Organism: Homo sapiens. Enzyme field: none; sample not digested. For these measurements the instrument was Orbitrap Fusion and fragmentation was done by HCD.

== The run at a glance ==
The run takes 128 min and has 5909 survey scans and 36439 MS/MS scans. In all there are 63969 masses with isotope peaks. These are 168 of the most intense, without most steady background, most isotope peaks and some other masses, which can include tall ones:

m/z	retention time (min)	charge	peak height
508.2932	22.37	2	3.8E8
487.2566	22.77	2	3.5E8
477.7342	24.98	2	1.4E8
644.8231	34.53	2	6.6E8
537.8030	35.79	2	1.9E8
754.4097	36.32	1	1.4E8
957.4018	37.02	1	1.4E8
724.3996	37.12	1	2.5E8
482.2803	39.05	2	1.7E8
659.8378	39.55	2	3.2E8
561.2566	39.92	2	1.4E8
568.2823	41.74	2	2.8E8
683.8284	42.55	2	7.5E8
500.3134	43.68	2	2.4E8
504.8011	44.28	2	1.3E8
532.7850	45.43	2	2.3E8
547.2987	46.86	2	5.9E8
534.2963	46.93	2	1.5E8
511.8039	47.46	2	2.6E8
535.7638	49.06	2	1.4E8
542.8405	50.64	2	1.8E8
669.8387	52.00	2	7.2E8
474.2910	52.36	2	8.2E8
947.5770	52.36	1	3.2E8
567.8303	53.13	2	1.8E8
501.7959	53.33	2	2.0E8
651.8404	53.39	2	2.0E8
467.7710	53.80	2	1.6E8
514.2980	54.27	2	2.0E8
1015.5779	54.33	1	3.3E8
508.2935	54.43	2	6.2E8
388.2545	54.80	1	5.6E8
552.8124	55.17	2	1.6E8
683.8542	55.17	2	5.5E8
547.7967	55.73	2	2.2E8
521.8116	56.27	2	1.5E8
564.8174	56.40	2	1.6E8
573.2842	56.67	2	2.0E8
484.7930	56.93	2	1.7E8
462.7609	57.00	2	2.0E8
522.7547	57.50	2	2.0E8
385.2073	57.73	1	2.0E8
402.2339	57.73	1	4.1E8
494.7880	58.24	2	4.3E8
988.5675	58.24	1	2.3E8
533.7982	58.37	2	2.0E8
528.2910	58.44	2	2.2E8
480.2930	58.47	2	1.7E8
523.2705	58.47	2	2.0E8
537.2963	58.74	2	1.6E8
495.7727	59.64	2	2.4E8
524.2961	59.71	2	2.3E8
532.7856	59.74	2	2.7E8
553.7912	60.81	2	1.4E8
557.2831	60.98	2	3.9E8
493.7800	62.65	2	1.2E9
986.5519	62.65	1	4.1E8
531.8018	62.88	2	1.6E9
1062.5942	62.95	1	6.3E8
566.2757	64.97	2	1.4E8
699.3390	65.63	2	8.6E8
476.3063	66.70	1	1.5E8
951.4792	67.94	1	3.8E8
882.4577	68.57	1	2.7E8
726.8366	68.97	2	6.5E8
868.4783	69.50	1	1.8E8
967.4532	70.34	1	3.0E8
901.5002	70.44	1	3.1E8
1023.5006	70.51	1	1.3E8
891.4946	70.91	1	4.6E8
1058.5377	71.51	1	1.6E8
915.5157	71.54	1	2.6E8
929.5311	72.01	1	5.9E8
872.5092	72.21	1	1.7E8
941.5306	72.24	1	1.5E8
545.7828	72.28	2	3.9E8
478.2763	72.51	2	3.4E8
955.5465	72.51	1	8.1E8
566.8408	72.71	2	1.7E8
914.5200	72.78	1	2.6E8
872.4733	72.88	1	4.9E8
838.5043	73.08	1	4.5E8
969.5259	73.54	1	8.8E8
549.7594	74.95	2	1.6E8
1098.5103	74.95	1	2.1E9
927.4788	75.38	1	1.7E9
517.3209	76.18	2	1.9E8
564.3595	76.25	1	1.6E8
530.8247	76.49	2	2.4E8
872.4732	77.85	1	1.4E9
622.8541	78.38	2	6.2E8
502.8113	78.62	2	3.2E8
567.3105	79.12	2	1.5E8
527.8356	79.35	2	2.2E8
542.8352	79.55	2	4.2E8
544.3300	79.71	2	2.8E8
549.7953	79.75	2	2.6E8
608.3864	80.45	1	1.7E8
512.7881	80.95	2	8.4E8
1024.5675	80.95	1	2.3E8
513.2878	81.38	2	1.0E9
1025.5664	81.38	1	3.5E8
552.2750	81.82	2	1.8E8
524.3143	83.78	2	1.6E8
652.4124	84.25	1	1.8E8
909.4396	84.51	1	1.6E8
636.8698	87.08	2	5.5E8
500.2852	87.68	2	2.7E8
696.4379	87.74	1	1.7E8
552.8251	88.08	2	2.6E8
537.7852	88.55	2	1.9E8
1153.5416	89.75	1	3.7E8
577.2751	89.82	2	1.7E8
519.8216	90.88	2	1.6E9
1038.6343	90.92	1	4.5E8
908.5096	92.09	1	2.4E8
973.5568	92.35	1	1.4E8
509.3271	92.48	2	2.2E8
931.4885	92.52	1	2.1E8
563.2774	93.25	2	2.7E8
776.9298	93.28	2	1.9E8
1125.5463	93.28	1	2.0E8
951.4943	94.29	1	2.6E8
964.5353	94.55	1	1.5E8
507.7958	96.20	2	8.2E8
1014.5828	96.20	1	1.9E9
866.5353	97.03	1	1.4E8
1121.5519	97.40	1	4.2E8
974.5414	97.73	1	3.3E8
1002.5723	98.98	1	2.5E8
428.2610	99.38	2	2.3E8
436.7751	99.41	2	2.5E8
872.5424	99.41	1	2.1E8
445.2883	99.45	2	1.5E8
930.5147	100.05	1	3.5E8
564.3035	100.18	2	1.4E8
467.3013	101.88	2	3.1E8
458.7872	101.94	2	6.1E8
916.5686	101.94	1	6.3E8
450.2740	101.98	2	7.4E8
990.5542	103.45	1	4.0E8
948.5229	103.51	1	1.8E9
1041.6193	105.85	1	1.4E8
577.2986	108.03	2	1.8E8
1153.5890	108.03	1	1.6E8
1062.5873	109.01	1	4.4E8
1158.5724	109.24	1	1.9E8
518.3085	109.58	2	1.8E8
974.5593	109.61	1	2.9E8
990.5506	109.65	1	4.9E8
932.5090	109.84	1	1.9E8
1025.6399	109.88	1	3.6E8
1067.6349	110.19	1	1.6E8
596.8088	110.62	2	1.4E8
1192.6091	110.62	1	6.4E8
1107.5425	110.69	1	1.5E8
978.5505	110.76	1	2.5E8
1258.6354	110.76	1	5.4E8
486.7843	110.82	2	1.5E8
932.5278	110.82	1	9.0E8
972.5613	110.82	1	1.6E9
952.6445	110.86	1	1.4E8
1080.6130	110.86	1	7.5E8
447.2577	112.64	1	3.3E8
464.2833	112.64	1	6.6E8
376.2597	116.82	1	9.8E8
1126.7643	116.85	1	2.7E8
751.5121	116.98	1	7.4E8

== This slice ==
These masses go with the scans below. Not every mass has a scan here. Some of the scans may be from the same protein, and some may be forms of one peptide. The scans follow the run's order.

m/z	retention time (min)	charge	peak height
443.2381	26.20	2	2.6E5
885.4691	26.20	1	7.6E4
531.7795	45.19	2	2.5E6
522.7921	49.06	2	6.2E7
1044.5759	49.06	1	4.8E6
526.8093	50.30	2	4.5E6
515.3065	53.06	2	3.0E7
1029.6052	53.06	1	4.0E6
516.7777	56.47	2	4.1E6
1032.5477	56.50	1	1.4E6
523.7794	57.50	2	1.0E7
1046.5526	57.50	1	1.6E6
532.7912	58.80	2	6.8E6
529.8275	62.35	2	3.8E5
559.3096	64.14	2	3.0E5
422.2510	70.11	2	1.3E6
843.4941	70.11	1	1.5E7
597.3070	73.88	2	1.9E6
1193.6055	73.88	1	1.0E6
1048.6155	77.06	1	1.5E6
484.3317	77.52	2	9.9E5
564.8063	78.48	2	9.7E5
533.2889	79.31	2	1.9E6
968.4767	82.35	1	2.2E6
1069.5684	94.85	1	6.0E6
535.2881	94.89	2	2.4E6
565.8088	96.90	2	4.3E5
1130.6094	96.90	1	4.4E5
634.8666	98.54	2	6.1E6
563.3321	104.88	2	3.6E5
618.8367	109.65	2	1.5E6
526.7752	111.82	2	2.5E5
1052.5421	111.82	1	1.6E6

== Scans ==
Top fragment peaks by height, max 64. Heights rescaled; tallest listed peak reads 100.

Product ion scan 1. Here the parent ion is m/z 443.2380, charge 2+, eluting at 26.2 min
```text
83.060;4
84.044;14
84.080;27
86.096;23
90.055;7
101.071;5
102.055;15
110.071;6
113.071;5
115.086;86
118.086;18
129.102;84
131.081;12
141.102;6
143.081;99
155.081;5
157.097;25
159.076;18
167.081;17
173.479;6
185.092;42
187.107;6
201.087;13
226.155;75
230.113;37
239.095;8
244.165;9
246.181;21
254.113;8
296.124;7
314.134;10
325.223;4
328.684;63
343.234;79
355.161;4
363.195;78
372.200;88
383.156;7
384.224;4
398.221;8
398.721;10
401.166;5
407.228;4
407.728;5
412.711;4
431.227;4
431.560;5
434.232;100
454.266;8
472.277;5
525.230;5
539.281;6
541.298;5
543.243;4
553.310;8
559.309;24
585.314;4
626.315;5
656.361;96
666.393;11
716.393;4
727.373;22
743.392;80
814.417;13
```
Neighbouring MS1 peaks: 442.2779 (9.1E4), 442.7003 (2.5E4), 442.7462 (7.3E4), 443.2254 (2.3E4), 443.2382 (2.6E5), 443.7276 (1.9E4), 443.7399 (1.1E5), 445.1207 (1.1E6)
First choice: AASPSEPKV (prob. 99%)
Source protein: Myocardin-related transcription factor B (MRTFB, Q9ULH7)
Peak annotations: Imm-E-H2O = 84.044; Imm-K-NH3 = 84.080; Imm-E = 102.055; a2 = 115.086; y1 = 118.086; internal AS-CO = 131.081; b2 = 143.081; internal SP-CO = 157.097; internal AS = 159.076; internal SP-H2O = 167.081; internal SP = 185.092; internal PK = 226.155; b3 = 230.113; y2 = 246.181; internal PSE-H2O = 296.124; internal PSE = 314.134; y3-H2O = 325.223; y6(2+) = 328.684; y3 = 343.234; y7-H2O(2+) = 363.195; y7(2+) = 372.200; internal SPSE = 401.166; precursor-H2O(2+) = 434.232; y4-H2O = 454.266; y4 = 472.277; b6-H2O = 525.230; internal PSEPK = 539.281; y5-H2O = 541.298; b6 = 543.243; y5 = 559.309; y6 = 656.361; y7 = 743.392

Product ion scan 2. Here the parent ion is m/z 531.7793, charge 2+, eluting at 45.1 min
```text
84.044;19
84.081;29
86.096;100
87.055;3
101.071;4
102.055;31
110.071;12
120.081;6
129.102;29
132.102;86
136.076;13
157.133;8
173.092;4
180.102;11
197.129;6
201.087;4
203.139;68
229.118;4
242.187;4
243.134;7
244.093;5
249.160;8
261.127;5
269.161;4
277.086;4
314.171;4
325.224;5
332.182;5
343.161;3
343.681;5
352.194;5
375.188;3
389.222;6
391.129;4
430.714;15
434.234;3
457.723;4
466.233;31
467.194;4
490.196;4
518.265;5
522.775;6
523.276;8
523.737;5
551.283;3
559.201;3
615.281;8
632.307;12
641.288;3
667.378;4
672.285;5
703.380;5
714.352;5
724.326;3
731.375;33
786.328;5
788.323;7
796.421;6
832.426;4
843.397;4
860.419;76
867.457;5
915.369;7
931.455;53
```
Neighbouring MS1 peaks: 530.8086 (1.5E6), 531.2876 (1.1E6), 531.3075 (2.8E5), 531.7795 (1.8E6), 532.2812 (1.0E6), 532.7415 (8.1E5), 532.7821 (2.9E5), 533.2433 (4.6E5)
First choice: KLM[Oxidation]ENVEAL (prob. 99%)
Source protein: Vacuolar protein sorting-associated protein 8 homolog (VPS8, Q8N3P4)
Peak annotations: Imm-E-H2O = 84.044; Imm-K-NH3 = 84.081; Imm-L/I = 86.096; Imm-N = 87.055; Imm-E = 102.055; y1 = 132.102; internal EA-CO = 173.092; internal EA = 201.087; y2 = 203.139; internal VE = 229.118; b2 = 242.187; internal EN = 244.093; internal LM[Oxidation] = 261.127; internal M[Oxidation]E = 277.086; y3-H2O = 314.171; b3-CH4SO = 325.224; y3 = 332.182; internal ENV = 343.161; b3 = 389.222; internal M[Oxidation]EN = 391.129; b7(2+) = 430.714; b8-NH3(2+) = 457.723; b8(2+) = 466.233; internal M[Oxidation]ENV = 490.196; b4 = 518.265; precursor-H2O(2+) = 522.775; b5-NH3 = 615.281; b5 = 632.307; b6-CH4SO = 667.378; a6 = 703.380; b6-NH3 = 714.352; b6 = 731.375; b7-CH4SO = 796.421; a7 = 832.426; b7-NH3 = 843.397; b7 = 860.419; b8-CH4SO = 867.457; b8 = 931.455

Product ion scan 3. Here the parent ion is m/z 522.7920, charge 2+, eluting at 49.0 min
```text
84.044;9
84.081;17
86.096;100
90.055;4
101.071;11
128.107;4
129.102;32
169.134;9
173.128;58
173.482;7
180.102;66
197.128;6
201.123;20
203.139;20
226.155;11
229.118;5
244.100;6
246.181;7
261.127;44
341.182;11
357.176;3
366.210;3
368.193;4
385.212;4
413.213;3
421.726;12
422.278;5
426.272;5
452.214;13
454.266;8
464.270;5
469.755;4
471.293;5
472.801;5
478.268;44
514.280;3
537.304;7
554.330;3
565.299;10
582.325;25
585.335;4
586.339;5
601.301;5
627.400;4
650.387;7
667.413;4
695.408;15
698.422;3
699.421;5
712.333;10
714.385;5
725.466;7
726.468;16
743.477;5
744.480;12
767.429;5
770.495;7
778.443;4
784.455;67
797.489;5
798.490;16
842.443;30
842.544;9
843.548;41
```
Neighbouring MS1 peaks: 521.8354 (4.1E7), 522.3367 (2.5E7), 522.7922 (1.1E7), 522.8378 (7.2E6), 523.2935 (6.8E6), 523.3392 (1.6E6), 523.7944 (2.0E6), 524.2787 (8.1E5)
First choice: IM[Oxidation]PKDIQLA (prob. 99%)
Source protein: Histone H3.3 (H3-3A, P84243) (or a close relative)
Peak annotations: Imm-Q-NH3 = 84.044; Imm-K-NH3 = 84.081; Imm-L/I = 86.096; y1 = 90.055; Imm-Q = 101.071; b2-CH4SO = 197.128; y2 = 203.139; b2 = 261.127; internal PKD = 341.182; internal DIQ = 357.176; b7-NH3(2+) = 413.213; b7(2+) = 421.726; b4-CH4SO = 422.278; y4-H2O = 426.272; internal PKDI = 454.266; b8-NH3(2+) = 469.755; b8(2+) = 478.268; precursor-NH3(2+) = 514.280; b5-CH4SO = 537.304; internal PKDIQ = 582.325; b5 = 601.301; b6-CH4SO = 650.387; internal PKDIQL = 695.408; b6 = 714.385; y7-NH3 = 767.429; b7-CH4SO = 778.443; y7 = 784.455; b7 = 842.443
Apparently also in the isolation window: TVVERLVKV/2 at m/z 521.84, with b2 = 201.123; y2 = 246.181; b5 = 585.335; b6 = 698.422; y6 = 743.477; b7 = 797.489; y7 = 842.544

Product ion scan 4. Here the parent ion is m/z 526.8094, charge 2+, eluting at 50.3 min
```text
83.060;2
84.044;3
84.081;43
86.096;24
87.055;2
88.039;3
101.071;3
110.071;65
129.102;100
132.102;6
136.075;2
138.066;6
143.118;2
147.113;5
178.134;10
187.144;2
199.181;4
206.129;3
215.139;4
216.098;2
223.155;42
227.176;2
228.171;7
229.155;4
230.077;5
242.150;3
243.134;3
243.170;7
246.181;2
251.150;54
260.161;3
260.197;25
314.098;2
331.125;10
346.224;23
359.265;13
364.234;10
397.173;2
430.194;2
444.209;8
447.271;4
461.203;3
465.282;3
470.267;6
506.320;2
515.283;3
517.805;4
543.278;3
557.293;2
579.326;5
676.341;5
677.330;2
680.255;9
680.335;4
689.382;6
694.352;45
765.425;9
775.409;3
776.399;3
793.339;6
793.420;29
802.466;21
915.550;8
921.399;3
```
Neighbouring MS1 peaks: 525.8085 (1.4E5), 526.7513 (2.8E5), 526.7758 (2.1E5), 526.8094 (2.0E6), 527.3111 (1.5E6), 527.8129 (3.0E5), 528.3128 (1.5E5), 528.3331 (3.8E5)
First choice: HLLTNDVKI (prob. 99%)
Source protein: B-cell lymphoma/leukemia 11B (BCL11B, Q9C0K0)
Peak annotations: Imm-K-NH3 = 84.081; Imm-L/I = 86.096; Imm-N = 87.055; Imm-D = 88.039; Imm-H = 110.071; y1 = 132.102; internal LT-CO = 187.144; internal LL-CO = 199.181; internal LT = 215.139; internal TN = 216.098; a2 = 223.155; internal LL = 227.176; internal VK = 228.171; internal ND = 230.077; y2-NH3 = 243.170; b2 = 251.150; y2 = 260.197; internal TND = 331.125; b3-H2O = 346.224; y3 = 359.265; b3 = 364.234; internal TNDV = 430.194; internal LTND = 444.209; b4-H2O = 447.271; b4 = 465.282; precursor-H2O(2+) = 517.805; b5 = 579.326; b6-H2O = 676.341; b6-NH3 = 677.330; y6 = 689.382; b6 = 694.352; a7 = 765.425; b7-H2O = 775.409; b7-NH3 = 776.399; b7 = 793.420; y7 = 802.466; y8 = 915.550

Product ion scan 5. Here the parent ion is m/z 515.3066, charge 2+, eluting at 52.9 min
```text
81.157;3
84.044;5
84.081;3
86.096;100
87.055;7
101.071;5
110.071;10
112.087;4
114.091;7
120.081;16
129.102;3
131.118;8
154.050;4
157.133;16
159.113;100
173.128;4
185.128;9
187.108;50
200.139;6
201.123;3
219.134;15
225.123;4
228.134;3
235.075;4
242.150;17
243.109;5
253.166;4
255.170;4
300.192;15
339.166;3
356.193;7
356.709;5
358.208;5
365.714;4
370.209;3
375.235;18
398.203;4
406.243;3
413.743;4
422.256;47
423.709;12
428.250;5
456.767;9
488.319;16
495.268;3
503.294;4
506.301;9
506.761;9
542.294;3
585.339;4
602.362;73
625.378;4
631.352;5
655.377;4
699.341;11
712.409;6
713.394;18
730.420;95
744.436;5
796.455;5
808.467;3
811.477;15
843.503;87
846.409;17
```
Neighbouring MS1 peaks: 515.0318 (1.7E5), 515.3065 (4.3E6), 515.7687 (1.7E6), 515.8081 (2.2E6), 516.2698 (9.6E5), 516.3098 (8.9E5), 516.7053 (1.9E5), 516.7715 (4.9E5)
First choice: SVIQNLRTV (prob. 99%)
Source protein: 26S proteasome non-ATPase regulatory subunit 1 (PSMD1, Q99460)
Peak annotations: Imm-Q-NH3 = 84.044; Imm-L/I = 86.096; Imm-N = 87.055; Imm-Q = 101.071; Imm-R-NH3 = 112.087; a2 = 159.113; b2 = 187.108; internal NL-CO = 200.139; y2-H2O = 201.123; y2 = 219.134; internal NL = 228.134; internal IQ = 242.150; internal QN = 243.109; b3 = 300.192; internal IQN = 356.193; y6-H2O(2+) = 356.709; y3-NH3 = 358.208; y6(2+) = 365.714; y3 = 375.235; b7(2+) = 406.243; y7-NH3(2+) = 413.743; y7(2+) = 422.256; b4 = 428.250; b8(2+) = 456.767; y4 = 488.319; precursor-H2O(2+) = 506.301; b5 = 542.294; y5-NH3 = 585.339; y5 = 602.362; b6 = 655.377; y6-H2O = 712.409; y6-NH3 = 713.394; y6 = 730.420; b7 = 811.477; y7 = 843.503

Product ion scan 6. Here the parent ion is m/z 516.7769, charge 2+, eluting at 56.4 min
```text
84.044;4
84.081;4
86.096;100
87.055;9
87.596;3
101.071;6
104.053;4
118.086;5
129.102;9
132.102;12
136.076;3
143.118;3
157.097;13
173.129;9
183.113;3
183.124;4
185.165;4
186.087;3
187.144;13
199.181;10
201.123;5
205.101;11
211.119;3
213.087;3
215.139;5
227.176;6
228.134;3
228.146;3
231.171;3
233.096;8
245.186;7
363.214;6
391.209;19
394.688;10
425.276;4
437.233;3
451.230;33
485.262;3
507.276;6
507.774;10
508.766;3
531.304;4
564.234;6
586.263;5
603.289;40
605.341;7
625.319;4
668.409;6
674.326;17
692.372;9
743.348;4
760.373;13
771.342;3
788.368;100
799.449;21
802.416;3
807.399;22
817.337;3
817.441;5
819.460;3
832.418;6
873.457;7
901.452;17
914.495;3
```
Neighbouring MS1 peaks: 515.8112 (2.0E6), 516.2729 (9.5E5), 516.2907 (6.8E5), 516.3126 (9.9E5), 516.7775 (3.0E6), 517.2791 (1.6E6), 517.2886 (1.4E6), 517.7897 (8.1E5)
First choice: RAYPDANLL (prob. 99%)
Source protein: G1/S-specific cyclin-D1 (CCND1, P24385)
Peak annotations: Imm-L/I = 86.096; Imm-N = 87.055; y1 = 132.102; Imm-Y = 136.076; internal AN = 186.087; b2-NH3 = 211.119; internal PD = 213.087; y2-H2O = 227.176; internal NL = 228.134; b2 = 228.146; y2 = 245.186; a3 = 363.214; b3 = 391.209; b7(2+) = 394.688; b8(2+) = 451.230; precursor-H2O(2+) = 507.774; b5-NH3 = 586.263; b5 = 603.289; y6-NH3 = 625.319; b6 = 674.326; a7 = 760.373; b7-NH3 = 771.342; b7 = 788.368; a8 = 873.457; b8 = 901.452

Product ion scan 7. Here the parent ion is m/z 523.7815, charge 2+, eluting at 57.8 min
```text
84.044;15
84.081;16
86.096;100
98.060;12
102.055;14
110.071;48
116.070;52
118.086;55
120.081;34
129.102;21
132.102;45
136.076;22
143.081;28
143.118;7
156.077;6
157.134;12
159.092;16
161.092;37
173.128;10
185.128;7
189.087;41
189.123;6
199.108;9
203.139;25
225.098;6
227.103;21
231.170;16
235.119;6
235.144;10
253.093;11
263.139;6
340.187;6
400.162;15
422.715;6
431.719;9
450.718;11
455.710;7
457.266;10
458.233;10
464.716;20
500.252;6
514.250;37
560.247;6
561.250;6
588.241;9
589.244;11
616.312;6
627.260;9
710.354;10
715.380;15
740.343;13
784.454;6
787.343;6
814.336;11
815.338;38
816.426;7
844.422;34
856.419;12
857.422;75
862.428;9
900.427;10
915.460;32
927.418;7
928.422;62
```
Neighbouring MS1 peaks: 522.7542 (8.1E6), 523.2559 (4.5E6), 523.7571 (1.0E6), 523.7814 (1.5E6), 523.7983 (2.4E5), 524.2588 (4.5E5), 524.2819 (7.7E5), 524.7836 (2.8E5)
Compared with scan 2, the neutral mass is about 16.00 Da lighter. Recurring here: scan 2's y1 and y2. Shifted by that mass, divided by the ion's charge: scan 2's b5 to 616.312, b6 to 715.380, b7 to 844.422, b7(2+) to 422.715, b8 to 915.460.
First choice: KLMENVEAL (prob. 95%)
Source protein: Vacuolar protein sorting-associated protein 8 homolog (VPS8, Q8N3P4)
Peak annotations: Imm-E-H2O = 84.044; Imm-K-NH3 = 84.081; Imm-L/I = 86.096; Imm-E = 102.055; y1 = 132.102; y2-H2O = 185.128; y2 = 203.139; b7(2+) = 422.715; b8(2+) = 458.233; b5 = 616.312; b6 = 715.380; a7 = 816.426; b7 = 844.422; b8 = 915.460
Apparently also in the isolation window: STFDHPELV/2 at m/z 522.75, with y1 = 118.086; b2 = 189.087; y2 = 231.170; y4 = 457.266; b5 = 588.241; b7 = 814.336; y7 = 856.419; b8 = 927.418

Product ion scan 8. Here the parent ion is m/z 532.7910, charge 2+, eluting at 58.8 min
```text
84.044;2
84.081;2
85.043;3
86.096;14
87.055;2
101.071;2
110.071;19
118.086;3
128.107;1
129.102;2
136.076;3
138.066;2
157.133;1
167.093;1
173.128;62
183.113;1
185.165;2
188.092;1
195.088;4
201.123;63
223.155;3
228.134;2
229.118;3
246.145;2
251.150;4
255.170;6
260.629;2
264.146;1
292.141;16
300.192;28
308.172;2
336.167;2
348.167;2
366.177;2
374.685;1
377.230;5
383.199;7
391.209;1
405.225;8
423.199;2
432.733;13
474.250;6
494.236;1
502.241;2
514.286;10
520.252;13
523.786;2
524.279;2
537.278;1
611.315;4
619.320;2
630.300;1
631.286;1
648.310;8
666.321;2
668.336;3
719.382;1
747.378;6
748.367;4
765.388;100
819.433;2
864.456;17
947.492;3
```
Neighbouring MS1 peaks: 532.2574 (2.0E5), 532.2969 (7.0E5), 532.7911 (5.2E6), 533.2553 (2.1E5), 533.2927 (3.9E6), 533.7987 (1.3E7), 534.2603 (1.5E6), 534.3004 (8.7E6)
First choice: SLVPGHLDQV (prob. 99%)
Source protein: Histone-lysine N-methyltransferase 2D (KMT2D, O14686)
Peak annotations: Imm-Q-NH3 = 84.044; Imm-L/I = 86.096; Imm-Q = 101.071; Imm-H = 110.071; y1 = 118.086; internal GH-CO = 167.093; a2 = 173.128; b2-H2O = 183.113; internal GH = 195.088; b2 = 201.123; internal HL-CO = 223.155; y2-H2O = 228.134; y2-NH3 = 229.118; y2 = 246.145; internal HL = 251.150; internal PGH = 292.141; b3 = 300.192; internal GHL = 308.172; internal HLD = 366.177; y7-NH3(2+) = 374.685; y7(2+) = 383.199; internal VPGH = 391.209; internal PGHL = 405.225; internal GHLD = 423.199; y8(2+) = 432.733; internal HLDQ = 494.236; internal PGHLD = 520.252; precursor-H2O(2+) = 523.786; precursor-NH3(2+) = 524.279; y5 = 611.315; internal PGHLDQ = 648.310; y6 = 668.336; y7-H2O = 747.378; y7-NH3 = 748.367; y7 = 765.388; b8 = 819.433; y8 = 864.456; b9 = 947.492

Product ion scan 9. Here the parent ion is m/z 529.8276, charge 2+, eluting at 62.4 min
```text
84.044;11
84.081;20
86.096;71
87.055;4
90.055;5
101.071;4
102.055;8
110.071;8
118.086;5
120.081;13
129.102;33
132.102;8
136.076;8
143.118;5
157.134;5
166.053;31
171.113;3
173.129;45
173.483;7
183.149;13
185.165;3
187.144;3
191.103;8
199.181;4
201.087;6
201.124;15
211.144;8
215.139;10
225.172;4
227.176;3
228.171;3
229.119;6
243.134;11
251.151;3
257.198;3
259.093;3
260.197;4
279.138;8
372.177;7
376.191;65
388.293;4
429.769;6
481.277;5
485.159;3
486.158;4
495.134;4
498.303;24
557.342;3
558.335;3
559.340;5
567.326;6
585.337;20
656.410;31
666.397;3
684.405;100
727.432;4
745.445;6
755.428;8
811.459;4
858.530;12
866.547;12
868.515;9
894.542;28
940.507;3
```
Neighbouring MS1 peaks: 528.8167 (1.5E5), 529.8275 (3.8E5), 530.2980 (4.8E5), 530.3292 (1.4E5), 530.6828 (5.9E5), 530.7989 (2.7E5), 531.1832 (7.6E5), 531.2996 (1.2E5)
First choice: SILEEVKKL (prob. 65%); LSLIDEKLK (prob. 35%)
Source protein: Mitochondrial tRNA methylthiotransferase CDK5RAP1 (CDK5RAP1, Q96SZ6), if the peptide is right
Peak annotations for the first candidate: Imm-E-H2O = 84.044; Imm-K-NH3 = 84.081; Imm-L/I = 86.096; Imm-E = 102.055; y1 = 132.102; a2 = 173.129; b2 = 201.124; y2 = 260.197; internal LEE = 372.177; y3 = 388.293; y7(2+) = 429.769; y6-H2O = 727.432; y6 = 745.445; y7 = 858.530

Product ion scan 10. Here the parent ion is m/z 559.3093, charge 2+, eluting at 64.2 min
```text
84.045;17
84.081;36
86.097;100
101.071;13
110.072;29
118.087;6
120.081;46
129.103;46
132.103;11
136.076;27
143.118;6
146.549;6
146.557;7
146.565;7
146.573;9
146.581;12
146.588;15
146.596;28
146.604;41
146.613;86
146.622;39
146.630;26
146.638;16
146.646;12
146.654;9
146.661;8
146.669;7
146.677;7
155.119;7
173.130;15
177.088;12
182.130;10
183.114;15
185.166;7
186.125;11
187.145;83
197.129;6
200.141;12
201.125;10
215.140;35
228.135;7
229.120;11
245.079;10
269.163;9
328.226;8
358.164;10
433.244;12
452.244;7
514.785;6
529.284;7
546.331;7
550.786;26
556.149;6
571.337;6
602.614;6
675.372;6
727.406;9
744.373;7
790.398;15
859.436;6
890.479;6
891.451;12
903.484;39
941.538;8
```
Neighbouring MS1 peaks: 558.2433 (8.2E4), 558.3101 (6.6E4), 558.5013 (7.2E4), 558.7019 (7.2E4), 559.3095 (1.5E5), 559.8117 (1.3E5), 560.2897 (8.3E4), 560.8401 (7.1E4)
First choice: TIIDELGKASA (prob. 99%)
Source protein: Alpha-tubulin N-acetyltransferase 1 (ATAT1, Q5SQI0)
Peak annotations: Imm-E-H2O = 84.045; Imm-K-NH3 = 84.081; Imm-L/I = 86.097; y2 = 177.088; a2 = 187.145; b2-H2O = 197.129; b2 = 215.140; b3 = 328.226; internal IDE = 358.164; y5 = 433.244; y9(2+) = 452.244; b10(2+) = 514.785; y6 = 546.331; y7 = 675.372; y8 = 790.398; y9 = 903.484; b9 = 941.538

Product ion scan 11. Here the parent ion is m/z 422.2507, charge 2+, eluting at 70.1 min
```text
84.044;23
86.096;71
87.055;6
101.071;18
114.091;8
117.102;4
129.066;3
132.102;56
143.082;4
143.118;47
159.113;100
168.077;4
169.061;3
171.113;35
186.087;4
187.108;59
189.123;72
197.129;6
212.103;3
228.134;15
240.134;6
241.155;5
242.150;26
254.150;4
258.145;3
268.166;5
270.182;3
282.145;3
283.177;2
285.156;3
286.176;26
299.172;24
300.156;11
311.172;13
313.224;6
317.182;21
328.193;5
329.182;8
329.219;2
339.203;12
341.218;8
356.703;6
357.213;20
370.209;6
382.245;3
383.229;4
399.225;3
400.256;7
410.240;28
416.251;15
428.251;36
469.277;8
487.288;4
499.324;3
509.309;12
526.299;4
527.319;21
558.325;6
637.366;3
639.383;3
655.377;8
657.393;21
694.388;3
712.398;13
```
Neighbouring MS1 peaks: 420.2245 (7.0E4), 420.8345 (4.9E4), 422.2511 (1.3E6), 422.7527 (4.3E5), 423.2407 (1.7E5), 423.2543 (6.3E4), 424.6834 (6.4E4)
First choice: SVVAAVQGL (prob. 99%)
Source protein: G1/S-specific cyclin-D1 (CCND1, P24385)
Peak annotations: Imm-Q-NH3 = 84.044; Imm-L/I = 86.096; Imm-Q = 101.071; y1-H2O = 114.091; y1 = 132.102; internal AA = 143.082; a2 = 159.113; y2-H2O = 171.113; internal QG = 186.087; b2 = 187.108; y2 = 189.123; internal VQ = 228.134; internal VAA = 242.150; b3-H2O = 268.166; internal VVA = 270.182; internal VQG = 285.156; b3 = 286.176; y3-H2O = 299.172; y3-NH3 = 300.156; y3 = 317.182; a4 = 329.219; b4-H2O = 339.203; internal VVAA = 341.218; b4 = 357.213; internal AAVQ = 370.209; y4-NH3 = 399.225; a5 = 400.256; b5-H2O = 410.240; y4 = 416.251; b5 = 428.251; y5 = 487.288; a6 = 499.324; b6-H2O = 509.309; b6 = 527.319; y6 = 558.325; b7-H2O = 637.366; b7 = 655.377; y7 = 657.393; b8-H2O = 694.388; b8 = 712.398

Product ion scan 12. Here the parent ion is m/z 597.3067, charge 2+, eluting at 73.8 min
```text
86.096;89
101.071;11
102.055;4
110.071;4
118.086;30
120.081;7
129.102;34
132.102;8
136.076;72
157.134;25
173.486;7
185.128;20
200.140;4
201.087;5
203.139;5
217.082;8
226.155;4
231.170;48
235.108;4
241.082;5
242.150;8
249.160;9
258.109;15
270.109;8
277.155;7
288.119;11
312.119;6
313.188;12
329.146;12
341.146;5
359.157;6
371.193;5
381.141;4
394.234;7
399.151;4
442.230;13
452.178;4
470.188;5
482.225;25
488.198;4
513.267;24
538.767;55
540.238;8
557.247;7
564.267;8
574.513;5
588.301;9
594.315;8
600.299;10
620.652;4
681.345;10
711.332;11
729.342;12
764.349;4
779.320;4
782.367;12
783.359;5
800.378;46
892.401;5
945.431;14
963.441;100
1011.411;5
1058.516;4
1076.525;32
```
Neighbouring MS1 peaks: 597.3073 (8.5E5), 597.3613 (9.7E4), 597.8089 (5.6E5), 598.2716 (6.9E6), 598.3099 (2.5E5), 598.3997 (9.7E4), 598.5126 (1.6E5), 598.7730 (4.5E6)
First choice: ALQEASEAYLV (prob. 99%)
Source protein: Histone H3.3 (H3-3A, P84243) (or a close relative)
Peak annotations: Imm-L/I = 86.096; Imm-Q = 101.071; Imm-E = 102.055; y1 = 118.086; Imm-Y = 136.076; a2 = 157.134; b2 = 185.128; internal EA = 201.087; internal SE = 217.082; y2 = 231.170; internal AY = 235.108; internal LQ = 242.150; internal YL-CO = 249.160; internal QE = 258.109; internal EAS-H2O = 270.109; internal YL = 277.155; internal EAS = 288.119; b3 = 313.188; internal QEA = 329.146; internal ASEA = 359.157; internal LQE = 371.193; y3 = 394.234; b4 = 442.230; b5 = 513.267; precursor-H2O(2+) = 588.301; y5 = 594.315; b6 = 600.299; y6 = 681.345; b7-H2O = 711.332; b7 = 729.342; b8-H2O = 782.367; b8-NH3 = 783.359; b8 = 800.378; b9-H2O = 945.431; b9 = 963.441; b10-H2O = 1058.516; b10 = 1076.525

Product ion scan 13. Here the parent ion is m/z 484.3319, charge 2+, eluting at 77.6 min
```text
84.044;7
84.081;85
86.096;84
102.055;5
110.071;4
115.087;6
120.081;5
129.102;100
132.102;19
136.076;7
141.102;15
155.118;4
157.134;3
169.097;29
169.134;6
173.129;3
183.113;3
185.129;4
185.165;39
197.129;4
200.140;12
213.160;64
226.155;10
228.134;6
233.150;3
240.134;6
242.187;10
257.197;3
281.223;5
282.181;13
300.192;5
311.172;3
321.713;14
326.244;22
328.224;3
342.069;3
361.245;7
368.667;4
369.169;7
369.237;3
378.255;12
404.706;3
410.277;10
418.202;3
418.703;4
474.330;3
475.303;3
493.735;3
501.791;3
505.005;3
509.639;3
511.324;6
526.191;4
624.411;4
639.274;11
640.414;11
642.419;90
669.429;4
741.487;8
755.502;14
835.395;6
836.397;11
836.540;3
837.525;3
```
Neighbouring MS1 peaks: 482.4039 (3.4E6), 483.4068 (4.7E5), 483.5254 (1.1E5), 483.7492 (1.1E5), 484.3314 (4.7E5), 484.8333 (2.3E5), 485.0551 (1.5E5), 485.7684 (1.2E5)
First choice: VLIPALKTI (prob. 99%)
Source protein: 2-oxoglutarate dehydrogenase complex component E1 (OGDH, Q02218)
Peak annotations: Imm-K-NH3 = 84.081; Imm-L/I = 86.096; y1 = 132.102; internal PA-CO = 141.102; internal AL-CO = 157.134; internal PA = 169.097; internal AL = 185.129; a2 = 185.165; b2 = 213.160; y2 = 233.150; internal LK = 242.187; internal IPA = 282.181; y6(2+) = 321.713; b3 = 326.244; y3 = 361.245; y7(2+) = 378.255; internal PALK = 410.277; y4 = 474.330; internal PALKT = 511.324; y6-H2O = 624.411; y6 = 642.419; y7 = 755.502

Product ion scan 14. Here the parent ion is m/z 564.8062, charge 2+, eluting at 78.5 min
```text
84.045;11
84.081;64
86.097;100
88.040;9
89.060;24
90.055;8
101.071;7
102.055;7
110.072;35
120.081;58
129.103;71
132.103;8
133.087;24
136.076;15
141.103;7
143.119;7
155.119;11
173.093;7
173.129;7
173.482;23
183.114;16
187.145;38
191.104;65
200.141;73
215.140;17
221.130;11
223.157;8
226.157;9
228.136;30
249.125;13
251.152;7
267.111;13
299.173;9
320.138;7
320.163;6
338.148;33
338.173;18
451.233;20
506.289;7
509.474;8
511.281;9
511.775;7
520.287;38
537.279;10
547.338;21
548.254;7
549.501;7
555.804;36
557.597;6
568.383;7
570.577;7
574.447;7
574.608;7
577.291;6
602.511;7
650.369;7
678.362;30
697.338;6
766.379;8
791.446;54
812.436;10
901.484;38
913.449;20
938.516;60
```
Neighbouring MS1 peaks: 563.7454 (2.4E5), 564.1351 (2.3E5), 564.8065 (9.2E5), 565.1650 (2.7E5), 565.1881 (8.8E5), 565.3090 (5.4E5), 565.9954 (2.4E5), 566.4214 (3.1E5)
First choice: NLAEHILFTA (prob. 99%)
Source protein: Glycerol-3-phosphate acyltransferase 1, mitochondrial (GPAM, Q9HCL2)
Peak annotations: Imm-E-H2O = 84.045; Imm-L/I = 86.097; y1 = 90.055; Imm-E = 102.055; Imm-H = 110.072; Imm-F = 120.081; y2-H2O = 173.093; y2 = 191.104; a2 = 200.141; internal FT-CO = 221.130; internal HI-CO = 223.157; b2 = 228.136; internal FT = 249.125; internal HI = 251.152; internal EH = 267.111; b3 = 299.173; internal AEH-H2O = 320.138; y3-H2O = 320.163; internal AEH = 338.148; y3 = 338.173; internal LAEH = 451.233; b9-H2O(2+) = 511.281; b9-NH3(2+) = 511.775; b9(2+) = 520.287; b5-NH3 = 548.254; precursor-H2O(2+) = 555.804; a6 = 650.369; b6 = 678.362; b7 = 791.446; y7-H2O = 812.436; y8 = 901.484; b8 = 938.516

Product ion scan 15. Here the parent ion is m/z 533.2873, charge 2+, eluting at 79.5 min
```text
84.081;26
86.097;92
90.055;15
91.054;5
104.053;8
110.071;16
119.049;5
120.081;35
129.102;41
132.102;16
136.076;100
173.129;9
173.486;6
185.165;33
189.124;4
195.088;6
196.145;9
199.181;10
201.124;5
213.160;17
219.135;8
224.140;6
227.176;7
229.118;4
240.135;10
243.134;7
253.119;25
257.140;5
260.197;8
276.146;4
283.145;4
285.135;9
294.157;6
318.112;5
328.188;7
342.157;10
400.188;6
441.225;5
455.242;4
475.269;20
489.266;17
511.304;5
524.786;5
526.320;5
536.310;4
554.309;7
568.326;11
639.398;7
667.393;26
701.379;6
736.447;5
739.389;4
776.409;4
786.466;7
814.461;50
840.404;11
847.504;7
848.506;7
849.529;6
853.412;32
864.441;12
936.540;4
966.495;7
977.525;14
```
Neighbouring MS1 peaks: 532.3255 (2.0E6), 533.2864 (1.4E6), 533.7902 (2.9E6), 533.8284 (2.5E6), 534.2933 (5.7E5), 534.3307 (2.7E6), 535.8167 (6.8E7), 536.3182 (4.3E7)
First choice: VLDAMFEKL (prob. 99%)
Source protein: cAMP-dependent protein kinase type II-beta regulatory subunit (PRKAR2B, P31323)
Peak annotations: Imm-K-NH3 = 84.081; Imm-L/I = 86.097; Imm-M = 104.053; Imm-F = 120.081; y1 = 132.102; a2 = 185.165; b2 = 213.160; y2 = 260.197; internal DAM = 318.112; b3 = 328.188; y4 = 536.310; y7 = 853.412; y8 = 966.495
Apparently also in the isolation window: ILFHGVFYA/2 at m/z 533.79, with y1 = 90.055; b2 = 227.176; y2 = 253.119; y3 = 400.188; b4 = 511.304; b5 = 568.326; b6 = 667.393; b7 = 814.461; y7 = 840.404; b8 = 977.525

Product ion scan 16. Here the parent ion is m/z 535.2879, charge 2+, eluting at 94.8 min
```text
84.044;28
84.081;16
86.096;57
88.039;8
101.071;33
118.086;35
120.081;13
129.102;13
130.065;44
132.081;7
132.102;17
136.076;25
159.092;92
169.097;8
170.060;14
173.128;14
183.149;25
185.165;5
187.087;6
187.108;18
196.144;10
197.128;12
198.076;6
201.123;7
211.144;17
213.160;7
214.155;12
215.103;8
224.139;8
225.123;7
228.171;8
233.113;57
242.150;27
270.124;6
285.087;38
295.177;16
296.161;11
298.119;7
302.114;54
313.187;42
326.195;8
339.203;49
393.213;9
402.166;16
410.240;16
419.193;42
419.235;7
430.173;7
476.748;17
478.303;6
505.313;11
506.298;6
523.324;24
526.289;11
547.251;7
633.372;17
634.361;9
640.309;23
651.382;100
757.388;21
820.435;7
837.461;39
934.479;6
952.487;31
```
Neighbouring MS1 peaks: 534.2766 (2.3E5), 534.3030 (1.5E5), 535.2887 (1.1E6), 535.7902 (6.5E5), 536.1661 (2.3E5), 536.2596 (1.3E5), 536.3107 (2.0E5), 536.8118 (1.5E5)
First choice: QLAPLQWDV (prob. 99%)
Source protein: Trafficking protein particle complex subunit 9 (TRAPPC9, Q96Q05)
Peak annotations: Imm-Q-NH3 = 84.044; Imm-L/I = 86.096; Imm-D = 88.039; a1 = 101.071; y1 = 118.086; Imm-W = 159.092; internal AP = 169.097; internal PL-CO = 183.149; internal PL = 211.144; a2 = 214.155; y2-H2O = 215.103; b2-H2O = 224.139; b2-NH3 = 225.123; y2 = 233.113; b2 = 242.150; b3-H2O = 295.177; b3-NH3 = 296.161; internal WD = 302.114; b3 = 313.187; internal PLQ = 339.203; b4-NH3 = 393.213; b4 = 410.240; y3 = 419.193; internal QWD = 430.173; b5-H2O = 505.313; b5-NH3 = 506.298; b5 = 523.324; y4 = 547.251; b6-H2O = 633.372; b6-NH3 = 634.361; internal PLQWD = 640.309; b6 = 651.382; y6 = 757.388; b7-NH3 = 820.435; b7 = 837.461; b8-H2O = 934.479; b8 = 952.487

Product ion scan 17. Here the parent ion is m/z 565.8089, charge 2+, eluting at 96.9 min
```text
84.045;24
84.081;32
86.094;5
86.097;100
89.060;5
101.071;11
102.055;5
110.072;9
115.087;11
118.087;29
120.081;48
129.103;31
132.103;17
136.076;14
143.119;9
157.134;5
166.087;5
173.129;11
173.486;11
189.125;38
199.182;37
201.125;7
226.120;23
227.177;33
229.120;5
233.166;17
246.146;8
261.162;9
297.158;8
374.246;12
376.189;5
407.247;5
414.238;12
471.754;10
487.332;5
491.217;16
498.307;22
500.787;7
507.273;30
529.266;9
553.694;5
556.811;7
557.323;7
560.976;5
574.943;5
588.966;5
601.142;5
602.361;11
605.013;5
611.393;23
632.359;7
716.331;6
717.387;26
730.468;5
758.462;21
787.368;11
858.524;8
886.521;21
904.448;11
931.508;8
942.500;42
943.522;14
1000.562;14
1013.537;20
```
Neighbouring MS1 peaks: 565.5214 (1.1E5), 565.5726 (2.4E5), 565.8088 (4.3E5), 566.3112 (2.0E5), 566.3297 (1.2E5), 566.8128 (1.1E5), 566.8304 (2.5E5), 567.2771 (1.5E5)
First choice: LIFLDDPQAV (prob. 99%)
Source protein: 26S proteasome non-ATPase regulatory subunit 1 (PSMD1, Q99460)
Peak annotations: Imm-Q-NH3 = 84.045; Imm-L/I = 86.097; Imm-Q = 101.071; y1 = 118.087; Imm-F = 120.081; y2 = 189.125; a2 = 199.182; internal LD-CO = 201.125; internal PQ = 226.120; b2 = 227.177; internal LD = 229.120; internal IF-CO = 233.166; internal IF = 261.162; internal PQA = 297.158; b3 = 374.246; internal FLD = 376.189; y4 = 414.238; b4 = 487.332; internal FLDD = 491.217; y5 = 529.266; precursor-H2O(2+) = 556.811; b5 = 602.361; b6 = 717.387; y8 = 904.448; b8 = 942.500; b9 = 1013.537

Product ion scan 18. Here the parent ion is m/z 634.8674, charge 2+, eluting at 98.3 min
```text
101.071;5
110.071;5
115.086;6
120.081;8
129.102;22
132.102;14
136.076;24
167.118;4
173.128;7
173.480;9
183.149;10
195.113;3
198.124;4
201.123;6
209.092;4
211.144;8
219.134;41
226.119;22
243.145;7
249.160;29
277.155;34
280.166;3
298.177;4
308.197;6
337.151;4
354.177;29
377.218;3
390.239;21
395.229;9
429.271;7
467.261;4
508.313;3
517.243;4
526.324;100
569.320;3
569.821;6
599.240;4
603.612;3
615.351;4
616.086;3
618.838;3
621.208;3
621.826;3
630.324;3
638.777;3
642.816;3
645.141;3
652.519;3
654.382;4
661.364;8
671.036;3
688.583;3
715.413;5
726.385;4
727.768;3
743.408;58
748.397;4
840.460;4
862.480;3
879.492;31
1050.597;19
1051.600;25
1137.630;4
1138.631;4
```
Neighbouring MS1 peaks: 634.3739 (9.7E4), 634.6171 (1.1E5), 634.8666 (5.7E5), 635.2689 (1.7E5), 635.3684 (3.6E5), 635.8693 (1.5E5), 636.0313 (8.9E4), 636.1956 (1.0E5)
First choice: unassigned

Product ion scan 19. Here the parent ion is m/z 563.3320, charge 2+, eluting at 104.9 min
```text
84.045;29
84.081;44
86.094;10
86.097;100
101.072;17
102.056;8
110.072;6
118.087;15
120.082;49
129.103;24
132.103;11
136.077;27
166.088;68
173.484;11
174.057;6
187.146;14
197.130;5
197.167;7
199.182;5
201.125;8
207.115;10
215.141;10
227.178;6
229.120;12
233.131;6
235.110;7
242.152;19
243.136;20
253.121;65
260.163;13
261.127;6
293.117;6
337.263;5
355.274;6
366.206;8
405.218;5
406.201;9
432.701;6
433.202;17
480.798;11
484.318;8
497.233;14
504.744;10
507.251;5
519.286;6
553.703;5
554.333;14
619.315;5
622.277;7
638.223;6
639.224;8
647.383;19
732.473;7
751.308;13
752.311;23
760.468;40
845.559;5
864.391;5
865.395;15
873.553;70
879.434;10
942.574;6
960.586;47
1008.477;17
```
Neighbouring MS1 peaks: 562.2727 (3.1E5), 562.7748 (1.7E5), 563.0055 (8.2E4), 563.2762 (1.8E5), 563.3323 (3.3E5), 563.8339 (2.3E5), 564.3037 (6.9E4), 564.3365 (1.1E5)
First choice: KLLEYILSF (prob. 99%)
Source protein: Glycerol-3-phosphate acyltransferase 1, mitochondrial (GPAM, Q9HCL2)
Peak annotations: Imm-E-H2O = 84.045; Imm-K-NH3 = 84.081; Imm-L/I = 86.097; Imm-E = 102.056; Imm-F = 120.082; Imm-Y = 136.077; y1 = 166.088; internal LL-CO = 199.182; internal LS = 201.125; internal LE-CO = 215.141; internal LL = 227.178; y2-H2O = 235.110; internal LE = 243.136; y2 = 253.121; internal EY = 293.117; b3-H2O = 337.263; b3 = 355.274; y3 = 366.206; internal LEY = 406.201; b8(2+) = 480.798; b4 = 484.318; internal LLEY = 519.286; precursor-H2O(2+) = 554.333; b5 = 647.383; a6 = 732.473; b6 = 760.468; a7 = 845.559; b7 = 873.553; b8-H2O = 942.574; b8 = 960.586

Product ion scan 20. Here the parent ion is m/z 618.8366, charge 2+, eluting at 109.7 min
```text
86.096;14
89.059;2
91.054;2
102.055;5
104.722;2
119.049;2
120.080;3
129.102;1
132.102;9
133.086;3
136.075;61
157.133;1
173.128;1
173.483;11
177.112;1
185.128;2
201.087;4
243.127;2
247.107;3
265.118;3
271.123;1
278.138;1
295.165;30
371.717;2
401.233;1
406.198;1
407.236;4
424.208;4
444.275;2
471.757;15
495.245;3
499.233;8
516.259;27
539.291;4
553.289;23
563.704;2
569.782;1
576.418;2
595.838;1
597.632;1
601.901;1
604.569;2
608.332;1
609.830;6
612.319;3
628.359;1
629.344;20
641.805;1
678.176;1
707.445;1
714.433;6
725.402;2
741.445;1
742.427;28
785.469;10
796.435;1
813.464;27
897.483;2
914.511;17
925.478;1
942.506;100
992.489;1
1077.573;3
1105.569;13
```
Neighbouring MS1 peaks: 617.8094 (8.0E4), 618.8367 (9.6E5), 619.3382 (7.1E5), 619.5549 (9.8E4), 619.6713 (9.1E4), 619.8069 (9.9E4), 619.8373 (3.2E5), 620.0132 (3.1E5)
First choice: RMLDILAEYL (prob. 99%)
Source protein: Chromodomain-helicase-DNA-binding protein 1 (CHD1, O14646) (or a close relative)
Peak annotations: Imm-L/I = 86.096; Imm-E = 102.055; y1 = 132.102; Imm-Y = 136.075; internal LA-CO = 157.133; internal LA = 185.128; internal AE = 201.087; b2-NH3 = 271.123; y2 = 295.165; b6(2+) = 371.717; b3 = 401.233; y3-H2O = 406.198; b7(2+) = 407.236; y3 = 424.208; b8(2+) = 471.757; y4 = 495.245; b4-NH3 = 499.233; b4 = 516.259; b9(2+) = 553.289; y5 = 608.332; precursor-H2O(2+) = 609.830; b5-NH3 = 612.319; b5 = 629.344; a6 = 714.433; b6-NH3 = 725.402; b6 = 742.427; a7 = 785.469; b7-NH3 = 796.435; b7 = 813.464; a8 = 914.511; b8-NH3 = 925.478; b8 = 942.506; a9 = 1077.573; b9 = 1105.569

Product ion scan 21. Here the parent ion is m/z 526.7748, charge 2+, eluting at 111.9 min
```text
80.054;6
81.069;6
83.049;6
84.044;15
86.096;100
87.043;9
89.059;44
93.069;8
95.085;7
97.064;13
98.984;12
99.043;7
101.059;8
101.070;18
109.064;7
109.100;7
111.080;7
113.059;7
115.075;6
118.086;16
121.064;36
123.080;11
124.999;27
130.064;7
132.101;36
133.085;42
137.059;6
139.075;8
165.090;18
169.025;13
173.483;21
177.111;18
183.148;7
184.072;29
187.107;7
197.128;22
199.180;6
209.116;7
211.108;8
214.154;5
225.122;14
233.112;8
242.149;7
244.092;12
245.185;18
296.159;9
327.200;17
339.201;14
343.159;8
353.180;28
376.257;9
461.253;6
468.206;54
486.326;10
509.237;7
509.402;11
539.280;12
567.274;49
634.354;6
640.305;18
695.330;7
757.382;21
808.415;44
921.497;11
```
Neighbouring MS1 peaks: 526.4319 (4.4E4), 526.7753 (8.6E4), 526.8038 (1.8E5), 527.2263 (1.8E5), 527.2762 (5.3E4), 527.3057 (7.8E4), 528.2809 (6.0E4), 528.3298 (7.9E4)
Relative to scan 16, this peptide measures about 17.03 Da lighter. The peaks in common include scan 16's y1, y2 and y6. Moved by the same mass: that scan's b2 to 225.122, b3 to 296.159, b6 to 634.354.
First choice: [Gln->pyro-Glu]-QLAPLQWDV (prob. 99%)
Source protein: Trafficking protein particle complex subunit 9 (TRAPPC9, Q96Q05)
Peak annotations: a1 = 84.044; Imm-L/I = 86.096; Imm-Q = 101.070; y1 = 118.086; a2 = 197.128; b2 = 225.122; y2 = 233.112; b3 = 296.159; internal PLQ = 339.201; b6 = 634.354; internal PLQWD = 640.305; y6 = 757.382

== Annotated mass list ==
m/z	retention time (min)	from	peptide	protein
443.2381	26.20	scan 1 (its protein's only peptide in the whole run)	AASPSEPKV	MRTFB (rests on one peptide)
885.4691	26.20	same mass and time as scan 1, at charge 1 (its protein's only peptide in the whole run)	AASPSEPKV	MRTFB (rests on one peptide)
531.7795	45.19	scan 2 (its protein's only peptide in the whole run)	KLM[Oxidation]ENVEAL	VPS8 (rests on one peptide)
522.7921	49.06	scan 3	IM[Oxidation]PKDIQLA	H3-3A (or a close relative)
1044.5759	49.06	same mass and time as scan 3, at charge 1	IM[Oxidation]PKDIQLA	H3-3A (or a close relative)
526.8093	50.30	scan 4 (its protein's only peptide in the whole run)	HLLTNDVKI	BCL11B (rests on one peptide)
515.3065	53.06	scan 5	SVIQNLRTV	PSMD1
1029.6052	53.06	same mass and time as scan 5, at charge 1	SVIQNLRTV	PSMD1
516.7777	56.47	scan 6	RAYPDANLL	CCND1
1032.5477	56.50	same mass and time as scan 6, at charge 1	RAYPDANLL	CCND1
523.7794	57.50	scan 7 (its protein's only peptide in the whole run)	KLMENVEAL	VPS8 (rests on one peptide)
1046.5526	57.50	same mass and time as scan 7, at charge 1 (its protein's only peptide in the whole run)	KLMENVEAL	VPS8 (rests on one peptide)
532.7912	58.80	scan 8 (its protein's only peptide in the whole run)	SLVPGHLDQV	KMT2D (rests on one peptide)
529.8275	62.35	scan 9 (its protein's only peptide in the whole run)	SILEEVKKL (uncertain)	CDK5RAP1, if the peptide is right (rests on one peptide)
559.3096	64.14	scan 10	TIIDELGKASA	ATAT1
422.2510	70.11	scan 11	SVVAAVQGL	CCND1
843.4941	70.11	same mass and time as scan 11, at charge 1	SVVAAVQGL	CCND1
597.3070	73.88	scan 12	ALQEASEAYLV	H3-3A (or a close relative)
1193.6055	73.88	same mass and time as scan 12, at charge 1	ALQEASEAYLV	H3-3A (or a close relative)
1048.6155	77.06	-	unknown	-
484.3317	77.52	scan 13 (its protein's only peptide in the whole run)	VLIPALKTI	OGDH (rests on one peptide)
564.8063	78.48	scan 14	NLAEHILFTA	GPAM
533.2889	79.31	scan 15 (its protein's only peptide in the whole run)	VLDAMFEKL	PRKAR2B (rests on one peptide)
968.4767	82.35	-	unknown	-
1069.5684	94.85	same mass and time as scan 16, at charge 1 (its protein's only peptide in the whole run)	QLAPLQWDV	TRAPPC9 (rests on one peptide)
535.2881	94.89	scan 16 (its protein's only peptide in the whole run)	QLAPLQWDV	TRAPPC9 (rests on one peptide)
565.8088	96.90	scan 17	LIFLDDPQAV	PSMD1
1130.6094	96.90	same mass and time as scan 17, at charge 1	LIFLDDPQAV	PSMD1
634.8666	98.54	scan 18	unknown	-
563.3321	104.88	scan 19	KLLEYILSF	GPAM
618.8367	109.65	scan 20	RMLDILAEYL	CHD1 (or a close relative)
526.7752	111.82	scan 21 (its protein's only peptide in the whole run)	[Gln->pyro-Glu]-QLAPLQWDV	TRAPPC9 (rests on one peptide)
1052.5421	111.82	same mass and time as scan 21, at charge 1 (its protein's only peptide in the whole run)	[Gln->pyro-Glu]-QLAPLQWDV	TRAPPC9 (rests on one peptide)

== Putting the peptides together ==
- Scans 3 and 12: 2 peptides of Histone H3.3 (H3-3A, P84243). These scans cover residues 92-102 and 120-128 of its 136 residues. Each could also come from a close relative.
- Scans 5 and 17: 2 peptides of 26S proteasome non-ATPase regulatory subunit 1 (PSMD1, Q99460). These scans cover residues 220-229 and 263-271 of its 953 residues.
- Scans 6 and 11: 2 peptides of G1/S-specific cyclin-D1 (CCND1, P24385). These scans cover residues 15-23 and 207-215 of its 295 residues.
- Scans 14 and 19: 2 peptides of Glycerol-3-phosphate acyltransferase 1, mitochondrial (GPAM, Q9HCL2). These scans cover residues 467-476 and 817-825 of its 828 residues.